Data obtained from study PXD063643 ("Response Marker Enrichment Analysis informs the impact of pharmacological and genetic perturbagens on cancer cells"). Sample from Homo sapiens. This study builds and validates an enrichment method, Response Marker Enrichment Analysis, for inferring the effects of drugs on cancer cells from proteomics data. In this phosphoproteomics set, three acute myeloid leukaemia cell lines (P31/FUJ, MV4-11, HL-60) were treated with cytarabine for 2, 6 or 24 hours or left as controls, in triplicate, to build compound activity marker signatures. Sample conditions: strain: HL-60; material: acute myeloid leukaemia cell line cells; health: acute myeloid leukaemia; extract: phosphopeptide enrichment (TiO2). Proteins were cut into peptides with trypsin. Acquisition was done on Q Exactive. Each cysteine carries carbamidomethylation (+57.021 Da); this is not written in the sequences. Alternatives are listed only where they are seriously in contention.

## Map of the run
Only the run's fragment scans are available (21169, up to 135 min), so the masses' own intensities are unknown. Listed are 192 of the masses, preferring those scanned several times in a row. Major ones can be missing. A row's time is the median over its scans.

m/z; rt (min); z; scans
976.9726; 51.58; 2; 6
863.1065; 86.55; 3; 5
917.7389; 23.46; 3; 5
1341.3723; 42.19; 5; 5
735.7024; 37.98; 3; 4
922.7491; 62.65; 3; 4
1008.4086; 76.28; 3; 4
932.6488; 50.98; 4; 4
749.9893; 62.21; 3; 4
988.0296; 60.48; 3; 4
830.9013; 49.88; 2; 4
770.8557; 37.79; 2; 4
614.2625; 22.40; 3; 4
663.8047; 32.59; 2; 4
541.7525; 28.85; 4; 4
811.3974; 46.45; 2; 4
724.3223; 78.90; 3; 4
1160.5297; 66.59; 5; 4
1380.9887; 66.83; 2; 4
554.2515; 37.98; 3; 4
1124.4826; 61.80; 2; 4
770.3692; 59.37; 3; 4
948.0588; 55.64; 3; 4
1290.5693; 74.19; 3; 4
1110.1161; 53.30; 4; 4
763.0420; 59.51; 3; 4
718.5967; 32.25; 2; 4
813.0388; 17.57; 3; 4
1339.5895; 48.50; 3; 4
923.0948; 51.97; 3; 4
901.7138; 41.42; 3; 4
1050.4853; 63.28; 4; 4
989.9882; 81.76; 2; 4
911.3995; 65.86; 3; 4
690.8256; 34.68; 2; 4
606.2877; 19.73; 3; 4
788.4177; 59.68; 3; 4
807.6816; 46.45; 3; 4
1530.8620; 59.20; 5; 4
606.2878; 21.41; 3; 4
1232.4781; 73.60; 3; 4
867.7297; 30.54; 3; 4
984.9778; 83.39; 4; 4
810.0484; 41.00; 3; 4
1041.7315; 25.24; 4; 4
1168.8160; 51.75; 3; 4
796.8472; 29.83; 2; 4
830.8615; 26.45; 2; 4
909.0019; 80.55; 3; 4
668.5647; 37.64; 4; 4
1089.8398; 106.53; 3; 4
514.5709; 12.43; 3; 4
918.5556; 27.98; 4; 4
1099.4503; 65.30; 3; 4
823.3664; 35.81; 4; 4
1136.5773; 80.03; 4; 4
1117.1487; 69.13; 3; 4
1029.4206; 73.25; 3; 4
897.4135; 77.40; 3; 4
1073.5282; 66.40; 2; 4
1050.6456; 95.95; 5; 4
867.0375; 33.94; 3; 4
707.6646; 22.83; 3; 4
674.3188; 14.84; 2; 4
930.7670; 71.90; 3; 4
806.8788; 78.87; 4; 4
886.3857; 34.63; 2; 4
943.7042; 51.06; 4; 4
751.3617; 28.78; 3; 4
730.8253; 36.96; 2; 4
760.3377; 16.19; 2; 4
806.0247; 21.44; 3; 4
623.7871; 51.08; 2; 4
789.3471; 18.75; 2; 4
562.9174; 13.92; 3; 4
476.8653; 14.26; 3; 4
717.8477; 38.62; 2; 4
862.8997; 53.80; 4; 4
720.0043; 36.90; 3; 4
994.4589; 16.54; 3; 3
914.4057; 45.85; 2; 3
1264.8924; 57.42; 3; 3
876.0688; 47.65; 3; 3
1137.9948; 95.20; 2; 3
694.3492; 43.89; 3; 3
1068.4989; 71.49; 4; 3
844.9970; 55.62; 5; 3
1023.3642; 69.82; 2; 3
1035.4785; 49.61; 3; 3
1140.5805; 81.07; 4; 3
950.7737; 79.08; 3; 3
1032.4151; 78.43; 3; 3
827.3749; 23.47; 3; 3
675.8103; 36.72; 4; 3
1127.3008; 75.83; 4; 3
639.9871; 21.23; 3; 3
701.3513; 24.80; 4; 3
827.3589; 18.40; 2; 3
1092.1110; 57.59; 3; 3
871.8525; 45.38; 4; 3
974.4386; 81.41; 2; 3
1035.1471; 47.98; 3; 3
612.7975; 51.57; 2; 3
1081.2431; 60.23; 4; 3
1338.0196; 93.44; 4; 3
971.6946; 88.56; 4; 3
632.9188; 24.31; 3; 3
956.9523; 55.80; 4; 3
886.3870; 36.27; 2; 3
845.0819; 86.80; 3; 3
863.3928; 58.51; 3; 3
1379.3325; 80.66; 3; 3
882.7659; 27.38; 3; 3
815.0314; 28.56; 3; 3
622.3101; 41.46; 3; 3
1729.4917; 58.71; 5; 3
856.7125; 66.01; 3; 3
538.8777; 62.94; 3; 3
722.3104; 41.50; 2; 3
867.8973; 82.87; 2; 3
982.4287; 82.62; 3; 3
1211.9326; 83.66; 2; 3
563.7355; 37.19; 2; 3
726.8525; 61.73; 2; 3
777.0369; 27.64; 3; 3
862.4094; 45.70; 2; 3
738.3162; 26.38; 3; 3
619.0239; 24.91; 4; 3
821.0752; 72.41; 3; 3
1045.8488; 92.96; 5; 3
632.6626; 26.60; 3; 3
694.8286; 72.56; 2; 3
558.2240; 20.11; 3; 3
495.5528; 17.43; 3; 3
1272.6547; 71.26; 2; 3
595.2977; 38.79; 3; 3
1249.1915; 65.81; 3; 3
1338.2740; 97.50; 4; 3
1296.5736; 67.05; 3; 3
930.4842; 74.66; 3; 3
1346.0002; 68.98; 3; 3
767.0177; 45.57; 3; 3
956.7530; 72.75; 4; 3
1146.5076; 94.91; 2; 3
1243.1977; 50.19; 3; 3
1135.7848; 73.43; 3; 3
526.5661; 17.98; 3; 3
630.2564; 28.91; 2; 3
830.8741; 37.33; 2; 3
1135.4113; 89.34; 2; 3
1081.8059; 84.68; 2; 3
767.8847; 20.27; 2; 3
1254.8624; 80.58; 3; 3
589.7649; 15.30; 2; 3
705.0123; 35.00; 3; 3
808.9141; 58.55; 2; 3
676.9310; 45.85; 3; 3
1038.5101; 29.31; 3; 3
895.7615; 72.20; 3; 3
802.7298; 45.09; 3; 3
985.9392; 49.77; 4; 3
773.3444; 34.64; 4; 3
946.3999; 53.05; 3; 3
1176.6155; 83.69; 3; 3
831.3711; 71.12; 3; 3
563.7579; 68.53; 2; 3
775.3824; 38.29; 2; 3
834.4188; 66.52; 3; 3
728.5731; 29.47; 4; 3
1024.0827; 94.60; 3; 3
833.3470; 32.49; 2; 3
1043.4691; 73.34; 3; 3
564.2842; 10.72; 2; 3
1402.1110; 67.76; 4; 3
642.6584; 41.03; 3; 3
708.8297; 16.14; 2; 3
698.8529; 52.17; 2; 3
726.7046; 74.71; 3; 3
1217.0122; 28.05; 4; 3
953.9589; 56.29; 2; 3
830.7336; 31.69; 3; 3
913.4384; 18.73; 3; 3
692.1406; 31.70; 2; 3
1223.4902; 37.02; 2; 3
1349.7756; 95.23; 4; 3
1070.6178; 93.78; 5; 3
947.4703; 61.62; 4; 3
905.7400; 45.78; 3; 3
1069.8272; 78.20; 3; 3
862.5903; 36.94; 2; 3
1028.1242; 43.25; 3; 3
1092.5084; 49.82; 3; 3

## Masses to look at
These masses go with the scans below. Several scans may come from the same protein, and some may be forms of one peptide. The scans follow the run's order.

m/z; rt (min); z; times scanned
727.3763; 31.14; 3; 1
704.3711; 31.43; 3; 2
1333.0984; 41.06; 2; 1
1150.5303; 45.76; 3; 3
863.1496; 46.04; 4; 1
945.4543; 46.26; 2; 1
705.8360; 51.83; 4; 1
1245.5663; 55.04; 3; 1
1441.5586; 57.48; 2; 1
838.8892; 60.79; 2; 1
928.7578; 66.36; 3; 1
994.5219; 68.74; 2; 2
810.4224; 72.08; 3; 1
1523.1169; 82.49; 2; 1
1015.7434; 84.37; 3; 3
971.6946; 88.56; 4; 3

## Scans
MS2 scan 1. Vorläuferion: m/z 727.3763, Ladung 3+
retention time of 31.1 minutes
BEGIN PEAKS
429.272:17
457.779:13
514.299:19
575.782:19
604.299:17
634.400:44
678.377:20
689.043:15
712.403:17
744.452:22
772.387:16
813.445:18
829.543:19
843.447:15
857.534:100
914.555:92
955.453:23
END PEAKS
Best match: KPRPPPALGPEETSAS(+79.97)AGLPK
Conf.: 0.50
Next best: KPRPPPALGPEETS(+79.97)ASAGLPK [0.35]; KPRPPPALGPEET(+79.97)SASAGLPK [0.10]
Identified fragments, assuming the first:
429.27: b8++
457.78: b9++
712.40: y8-H3PO4
744.45: b7
813.45: y9-H3PO4
829.54: a8
857.53: b8
914.56: b9

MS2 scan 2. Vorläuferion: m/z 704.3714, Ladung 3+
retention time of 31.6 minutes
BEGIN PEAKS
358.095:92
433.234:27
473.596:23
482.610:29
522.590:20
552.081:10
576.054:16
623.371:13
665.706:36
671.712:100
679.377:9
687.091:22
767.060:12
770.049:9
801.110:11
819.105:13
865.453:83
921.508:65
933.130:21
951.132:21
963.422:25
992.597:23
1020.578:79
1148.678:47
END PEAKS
Best match: GGRPLPTLEVKPPDRPSS(+79.97)K
Conf.: 0.45
Next best: GGRPLPTLEVKPPDRPS(+79.97)SK [0.40]
Identified fragments, assuming the first:
433.23: y8-H3PO4++
623.37: b12++
671.71: p-H3PO4+++
679.38: b7
865.45: y8-H3PO4
921.51: b9
963.42: y8
1020.58: b10
1148.68: b11

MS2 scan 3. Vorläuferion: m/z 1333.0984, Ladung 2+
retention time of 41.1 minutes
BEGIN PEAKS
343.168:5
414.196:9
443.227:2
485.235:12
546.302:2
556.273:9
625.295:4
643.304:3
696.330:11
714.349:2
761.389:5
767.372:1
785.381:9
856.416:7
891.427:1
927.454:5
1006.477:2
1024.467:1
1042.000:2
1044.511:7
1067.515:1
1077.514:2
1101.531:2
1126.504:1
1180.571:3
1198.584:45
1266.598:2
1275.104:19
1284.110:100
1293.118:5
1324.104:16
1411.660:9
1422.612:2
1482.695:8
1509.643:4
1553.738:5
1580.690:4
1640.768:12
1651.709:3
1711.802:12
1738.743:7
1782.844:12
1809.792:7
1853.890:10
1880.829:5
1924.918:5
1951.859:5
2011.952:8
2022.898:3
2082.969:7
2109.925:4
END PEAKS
Best match: (+42.01)-AASAAAASAAAASAASGS(+79.97)PGPGEGSAGGEKR
Conf.: 0.98
Identified fragments:
343.17: b4
414.20: b5
485.24: b6
546.30: y5
556.27: b7
625.30: b8-H2O
643.30: b8
696.33: b9-H2O
714.35: b9
761.39: y8
767.37: b10-H2O
785.38: b10
856.42: b11
927.45: b12
1006.48: y24-H3PO4++
1042.00: y25-H3PO4++
1044.51: y11
1067.52: b14-H2O
1077.51: y26-H3PO4++
1101.53: y12
1126.50: y26++
1180.57: y13-H2O
1198.58: y13
1284.11: p-H3PO4++
1324.10: p-H2O++
1411.66: y16-H3PO4
1422.61: y15
1482.70: y17-H3PO4
1509.64: y16
1553.74: y18-H3PO4
1580.69: y17
1640.77: y19-H3PO4
1651.71: y18
1711.80: y20-H3PO4
1738.74: y19
1782.84: y21-H3PO4
1809.79: y20
1853.89: y22-H3PO4
1880.83: y21
1924.92: y23-H3PO4
1951.86: y22
2011.95: y24-H3PO4
2022.90: y23
2082.97: y25-H3PO4
2109.93: y24

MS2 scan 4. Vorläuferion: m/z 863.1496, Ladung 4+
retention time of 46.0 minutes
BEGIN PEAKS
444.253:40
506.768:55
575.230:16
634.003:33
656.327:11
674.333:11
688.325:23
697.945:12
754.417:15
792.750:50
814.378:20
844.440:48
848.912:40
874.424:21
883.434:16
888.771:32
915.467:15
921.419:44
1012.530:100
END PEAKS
Best match: EYIPGQPPLSQSSDSS(+79.97)PTRNSEPAGLETPEAK
Conf.: 0.75
Identified fragments:
506.77: y10++
656.33: y6-H2O
674.33: y6
688.33: b6
844.44: y8
883.43: y17-H3PO4++
915.47: y9
921.42: y26+++
1012.53: y10

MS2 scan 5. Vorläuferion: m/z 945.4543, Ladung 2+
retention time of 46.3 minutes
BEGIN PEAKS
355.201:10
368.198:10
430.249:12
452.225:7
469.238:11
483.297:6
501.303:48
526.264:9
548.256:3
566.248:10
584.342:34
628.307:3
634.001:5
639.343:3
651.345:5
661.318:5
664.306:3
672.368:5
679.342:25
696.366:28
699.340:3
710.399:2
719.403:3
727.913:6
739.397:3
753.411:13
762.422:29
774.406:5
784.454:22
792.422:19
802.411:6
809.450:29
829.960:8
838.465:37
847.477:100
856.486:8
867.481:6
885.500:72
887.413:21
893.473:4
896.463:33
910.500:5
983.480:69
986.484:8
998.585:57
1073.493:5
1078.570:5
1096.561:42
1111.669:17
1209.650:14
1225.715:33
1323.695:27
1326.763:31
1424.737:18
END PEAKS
Best match: GIS(+79.97)QTNLITTVT(+79.97)PEKK
Conf.: 0.99
Identified fragments:
469.24: b5-H3PO4
483.30: y4-H2O
501.30: y4
584.34: y5-H3PO4
664.31: y5-H2O
696.37: b7-H3PO4
727.91: y13-H3PO4++
784.45: y7-H3PO4
809.45: b8-H3PO4
885.50: y8-H3PO4
896.46: p-H3PO4++
910.50: b9-H3PO4
983.48: y8
998.59: y9-H3PO4
1096.56: y9
1111.67: y10-H3PO4
1209.65: y10
1225.72: y11-H3PO4
1323.70: y11
1326.76: y12-H3PO4
1424.74: y12

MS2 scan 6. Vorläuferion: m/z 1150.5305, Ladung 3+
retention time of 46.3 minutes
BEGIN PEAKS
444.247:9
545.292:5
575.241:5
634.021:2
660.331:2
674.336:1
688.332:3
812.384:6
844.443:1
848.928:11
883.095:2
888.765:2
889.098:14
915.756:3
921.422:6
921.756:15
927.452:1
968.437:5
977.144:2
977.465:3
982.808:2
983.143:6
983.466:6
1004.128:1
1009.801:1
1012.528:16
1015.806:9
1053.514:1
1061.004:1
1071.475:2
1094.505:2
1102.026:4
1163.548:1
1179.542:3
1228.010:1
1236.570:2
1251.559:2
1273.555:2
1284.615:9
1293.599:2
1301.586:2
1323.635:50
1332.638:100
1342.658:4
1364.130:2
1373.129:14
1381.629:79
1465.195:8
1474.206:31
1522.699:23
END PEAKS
Best match: EYIPGQPPLSQSSDSS(+79.97)PTRNSEPAGLETPEAK
Conf.: 0.40
Next best: EYIPGQPPLS(+79.97)QSSDSSPTRNSEPAGLETPEAK [0.15]; EYIPGQPPLSQSSDS(+79.97)SPTRNSEPAGLETPEAK [0.10]; EYIPGQPPLSQSS(+79.97)DSSPTRNSEPAGLETPEAK [0.10]
Identified fragments, assuming the first:
444.25: y4
545.29: y5
660.33: a6
674.34: y6
688.33: b6
844.44: y8
848.93: y16++
1012.53: y10
1332.64: y26-H3PO4++
1342.66: y13
1373.13: y26-NH3++
1381.63: y26++
1522.70: y29++

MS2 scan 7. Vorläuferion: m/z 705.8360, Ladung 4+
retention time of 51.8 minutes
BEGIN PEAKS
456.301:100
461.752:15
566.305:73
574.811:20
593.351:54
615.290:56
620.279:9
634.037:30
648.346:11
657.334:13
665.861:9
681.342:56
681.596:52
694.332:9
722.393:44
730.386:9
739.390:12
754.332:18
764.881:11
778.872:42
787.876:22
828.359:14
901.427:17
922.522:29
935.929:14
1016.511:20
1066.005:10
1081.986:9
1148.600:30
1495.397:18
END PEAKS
Best match: RGSQPST(+79.97)PRLS(+79.97)PTFPESIEHPLAR
Conf.: 0.25
Next best: RGS(+79.97)QPSTPRLS(+79.97)PTFPESIEHPLAR [0.20]; RGSQPS(+79.97)TPRLS(+79.97)PTFPESIEHPLAR [0.15]; RGS(+79.97)QPST(+79.97)PRLSPTFPESIEHPLAR [0.10]
Identified fragments, assuming the first:
456.30: y4
461.75: y8++
574.81: y10++
593.35: y5
615.29: b11-H3PO4++
648.35: y11++
681.34: p-H3PO4++++
681.60: p-H3PO4++++ M+1
722.39: y6
754.33: b13-H2O++
787.88: b14-H3PO4++
828.36: b14-NH3++
922.52: y8
1148.60: y10

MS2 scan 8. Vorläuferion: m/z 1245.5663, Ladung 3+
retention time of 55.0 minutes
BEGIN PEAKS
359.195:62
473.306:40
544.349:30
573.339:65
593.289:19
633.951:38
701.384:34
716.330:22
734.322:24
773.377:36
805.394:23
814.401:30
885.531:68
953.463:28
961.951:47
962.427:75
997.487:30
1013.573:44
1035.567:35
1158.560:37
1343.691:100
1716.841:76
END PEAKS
Best match: EKEPSYPMPVQETQAPES(+79.97)PGENSEQALQTLSPR
Conf.: 0.75
Next best: EKEPSYPMPVQET(+79.97)QAPESPGENSEQALQTLSPR [0.10]
Identified fragments, assuming the first:
359.20: a3
573.34: y5
701.38: y6
716.33: b6-H2O
734.32: b6
805.39: y15-NH3++
885.53: y8
962.43: b8
1013.57: y9
1158.56: b10
1343.69: y12

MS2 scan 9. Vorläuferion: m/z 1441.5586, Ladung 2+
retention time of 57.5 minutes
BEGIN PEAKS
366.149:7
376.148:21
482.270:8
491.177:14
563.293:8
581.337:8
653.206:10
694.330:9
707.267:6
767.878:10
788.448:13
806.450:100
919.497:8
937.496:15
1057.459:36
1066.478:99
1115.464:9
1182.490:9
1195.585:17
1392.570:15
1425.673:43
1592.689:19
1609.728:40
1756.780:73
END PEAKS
Best match: DGDSYDPYDFS(+79.97)DTEEEMPQVHTPK
Conf.: 0.85
Identified fragments:
482.27: y4
491.18: internal DPYD
563.29: internal PQVHT
581.34: y5
653.21: b6
788.45: y7-H2O
806.45: y7
919.50: y8-H2O
937.50: y8
1066.48: y18-H3PO4++
1115.46: y18++
1195.59: y10
1392.57: p-H3PO4++
1425.67: y12
1609.73: y14-H3PO4
1756.78: y15-H3PO4

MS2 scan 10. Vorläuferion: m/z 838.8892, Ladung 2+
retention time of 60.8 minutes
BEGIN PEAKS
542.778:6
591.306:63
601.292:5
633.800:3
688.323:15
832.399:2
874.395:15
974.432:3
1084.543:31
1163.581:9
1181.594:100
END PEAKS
Best match: NTS(+79.97)LPPLWSPEAER
Conf.: 0.50
Next best: NT(+79.97)SLPPLWSPEAER [0.35]
Identified fragments, assuming the first:
542.78: y9++
591.31: y10++
601.29: y5
688.32: y6
874.40: y7
1084.54: y9
1163.58: y10-H2O
1181.59: y10

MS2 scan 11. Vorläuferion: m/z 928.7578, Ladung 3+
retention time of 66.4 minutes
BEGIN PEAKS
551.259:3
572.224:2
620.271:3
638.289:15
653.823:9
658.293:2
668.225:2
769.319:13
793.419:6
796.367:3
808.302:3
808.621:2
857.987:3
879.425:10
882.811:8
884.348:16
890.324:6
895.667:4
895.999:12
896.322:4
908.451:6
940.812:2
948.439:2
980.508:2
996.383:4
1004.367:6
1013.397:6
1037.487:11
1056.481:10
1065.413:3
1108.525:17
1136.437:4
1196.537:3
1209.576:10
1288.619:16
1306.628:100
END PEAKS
Best match: YPS(+79.97)PPMGSVSAPNLPTAEDNLEYVR
Conf.: 0.85
Identified fragments:
653.82: y11++
793.42: y6
908.45: y7
996.38: b9
1037.49: y8
1056.48: b11-H3PO4
1065.41: b10-H2O
1108.53: y9
1136.44: b11-H2O
1209.58: y10
1288.62: y11-H2O
1306.63: y11

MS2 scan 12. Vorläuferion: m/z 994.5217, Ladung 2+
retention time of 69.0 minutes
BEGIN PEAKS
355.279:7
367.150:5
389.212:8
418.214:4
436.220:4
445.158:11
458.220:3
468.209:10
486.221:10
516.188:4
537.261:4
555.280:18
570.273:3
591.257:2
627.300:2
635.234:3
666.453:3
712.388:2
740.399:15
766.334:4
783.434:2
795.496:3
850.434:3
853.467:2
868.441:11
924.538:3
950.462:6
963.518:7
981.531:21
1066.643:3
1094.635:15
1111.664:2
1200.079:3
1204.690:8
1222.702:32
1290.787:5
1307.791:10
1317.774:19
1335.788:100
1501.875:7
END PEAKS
Best match: unidentified

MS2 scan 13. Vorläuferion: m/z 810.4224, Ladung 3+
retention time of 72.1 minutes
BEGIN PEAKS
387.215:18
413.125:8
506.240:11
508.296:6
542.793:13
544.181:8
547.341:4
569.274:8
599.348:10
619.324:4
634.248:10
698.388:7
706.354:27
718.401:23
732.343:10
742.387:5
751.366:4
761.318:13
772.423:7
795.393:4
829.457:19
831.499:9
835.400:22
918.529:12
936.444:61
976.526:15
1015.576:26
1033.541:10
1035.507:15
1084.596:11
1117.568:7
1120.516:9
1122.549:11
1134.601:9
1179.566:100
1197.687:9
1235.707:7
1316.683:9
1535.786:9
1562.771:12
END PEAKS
Best match: KPAFNLSAFGTLS(+79.97)PSLGNSSILK
Conf.: 0.90
Identified fragments:
508.30: y10++
542.79: y11-H3PO4++
547.34: y5
599.35: y12-H3PO4++
718.40: y7
829.46: b8
831.50: y8
918.53: y9
976.53: b9
1015.58: y10
1033.54: b10
1084.60: y11-H3PO4
1117.57: b11-NH3
1134.60: b11
1197.69: y12-H3PO4
1316.68: b13-H3PO4

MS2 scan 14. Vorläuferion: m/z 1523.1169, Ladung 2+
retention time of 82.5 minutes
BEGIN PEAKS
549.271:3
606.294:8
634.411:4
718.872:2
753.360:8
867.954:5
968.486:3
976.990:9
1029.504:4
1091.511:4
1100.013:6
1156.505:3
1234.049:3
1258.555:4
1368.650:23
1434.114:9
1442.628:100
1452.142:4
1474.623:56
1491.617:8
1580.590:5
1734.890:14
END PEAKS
Best match: (+42.01)-MEDS(+79.97)M(+15.99)DMDMSPLRPQNYLFGCELK
Conf.: 0.50
Next best: (+42.01)-M(+15.99)EDS(+79.97)MDMDMSPLRPQNYLFGCELK [0.20]; (+42.01)-MEDS(+79.97)MDM(+15.99)DMSPLRPQNYLFGCELK [0.15]
Identified fragments, assuming the first:
549.27: y4
606.29: y5
753.36: y6
867.95: y14++
968.49: y16-NH3++
976.99: y16++
1029.50: y8
1091.51: y18-NH3++
1100.01: y18++
1368.65: y11
1734.89: y14

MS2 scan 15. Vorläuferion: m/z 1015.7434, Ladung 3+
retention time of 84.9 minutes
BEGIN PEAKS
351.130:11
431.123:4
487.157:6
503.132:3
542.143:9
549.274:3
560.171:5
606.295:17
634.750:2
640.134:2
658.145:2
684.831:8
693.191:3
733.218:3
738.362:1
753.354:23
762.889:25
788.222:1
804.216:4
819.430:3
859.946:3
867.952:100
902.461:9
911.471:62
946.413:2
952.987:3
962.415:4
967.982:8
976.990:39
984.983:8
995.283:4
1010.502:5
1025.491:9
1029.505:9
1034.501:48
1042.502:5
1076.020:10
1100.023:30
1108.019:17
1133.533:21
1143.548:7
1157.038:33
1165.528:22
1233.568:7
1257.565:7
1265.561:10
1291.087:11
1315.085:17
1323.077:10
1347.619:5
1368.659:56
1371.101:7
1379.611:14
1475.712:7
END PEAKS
Best match: (+42.01)-MEDS(+79.97)MDM(+15.99)DMSPLRPQNYLFGCELK
Conf.: 0.85
Next best: (+42.01)-MEDS(+79.97)MDMDM(+15.99)SPLRPQNYLFGCELK [0.10]
Identified fragments, assuming the first:
487.16: b4-H3PO4
549.27: y4
606.30: y5
684.83: y11++
733.22: b6-H3PO4
753.35: y6
762.89: y12++
819.43: y13++
867.95: y14++
902.46: y15-H2O++
911.47: y15++
967.98: y16-H2O++
976.99: y16++
995.28: b8-H3PO4
1025.49: y17-H2O++
1029.51: y8
1034.50: y17++
1076.02: y18-CH4SO++
1108.02: y18++
1133.53: y19-CH4SO++
1143.55: y9
1157.04: y19-NH3++
1165.53: y19++
1265.56: y21-H3PO4++
1323.08: y22-H3PO4++
1368.66: y11

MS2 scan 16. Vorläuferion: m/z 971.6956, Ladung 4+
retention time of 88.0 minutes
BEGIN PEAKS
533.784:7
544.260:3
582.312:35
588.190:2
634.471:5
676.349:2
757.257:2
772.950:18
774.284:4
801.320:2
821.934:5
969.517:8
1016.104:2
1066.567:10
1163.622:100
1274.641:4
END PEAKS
Best match: SVNEDDNPPS(+79.97)PIGGDMMDSLISQLQPPPQQQPFPK
Conf.: 0.40
Next best: SVNEDDNPPSPIGGDMMDSLIS(+79.97)QLQPPPQQQPFPK [0.10]; SVNEDDNPPSPIGGDMMDS(+79.97)LISQLQPPPQQQPFPK [0.10]
Identified fragments, assuming the first:
533.78: y9++
582.31: y10++
757.26: b7-NH3
774.28: b7
969.52: y8
1066.57: y9
1163.62: y10
1274.64: y11-NH3

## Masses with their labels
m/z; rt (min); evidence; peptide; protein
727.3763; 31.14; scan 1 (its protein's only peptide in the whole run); KPRPPPALGPEETSAS(+79.97)AGLPK (site uncertain); SET (rests on one peptide)
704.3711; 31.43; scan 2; GGRPLPTLEVKPPDRPSS(+79.97)K (site uncertain); SFSWAP
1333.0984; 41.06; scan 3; (+42.01)-AASAAAASAAAASAASGS(+79.97)PGPGEGSAGGEKR; TRIM28
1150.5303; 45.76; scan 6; EYIPGQPPLSQSSDSS(+79.97)PTRNSEPAGLETPEAK (only a guess); EPRS1, if the peptide is right
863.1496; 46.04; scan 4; EYIPGQPPLSQSSDSS(+79.97)PTRNSEPAGLETPEAK (uncertain); EPRS1, if the peptide is right
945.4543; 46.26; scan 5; GIS(+79.97)QTNLITTVT(+79.97)PEKK; EPB41L3 (or a close relative)
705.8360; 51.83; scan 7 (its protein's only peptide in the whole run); RGSQPST(+79.97)PRLS(+79.97)PTFPESIEHPLAR (only a guess); MEX3C, if the peptide is right (rests on one peptide)
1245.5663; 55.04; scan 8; EKEPSYPMPVQETQAPES(+79.97)PGENSEQALQTLSPR (site uncertain); MAVS
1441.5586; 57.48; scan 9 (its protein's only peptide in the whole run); DGDSYDPYDFS(+79.97)DTEEEMPQVHTPK; MCM3 (rests on one peptide)
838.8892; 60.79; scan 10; NTS(+79.97)LPPLWSPEAER (site uncertain); NUP153
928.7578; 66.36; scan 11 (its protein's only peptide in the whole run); YPS(+79.97)PPMGSVSAPNLPTAEDNLEYVR; CRKL (rests on one peptide)
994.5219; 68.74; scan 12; unassigned; -
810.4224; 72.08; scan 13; KPAFNLSAFGTLS(+79.97)PSLGNSSILK; NUP153
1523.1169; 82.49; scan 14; (+42.01)-MEDS(+79.97)M(+15.99)DMDMSPLRPQNYLFGCELK (site uncertain); NPM1
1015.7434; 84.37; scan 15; (+42.01)-MEDS(+79.97)MDM(+15.99)DMSPLRPQNYLFGCELK (site uncertain); NPM1
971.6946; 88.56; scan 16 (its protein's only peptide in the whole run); SVNEDDNPPS(+79.97)PIGGDMMDSLISQLQPPPQQQPFPK (only a guess); MED14, if the peptide is right (rests on one peptide)

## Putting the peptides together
- Scans 10 and 13: 2 peptides of Nuclear pore complex protein Nup153 (NUP153, P49790). These scans cover residues 201-214 and 228-250 of its 1475 residues.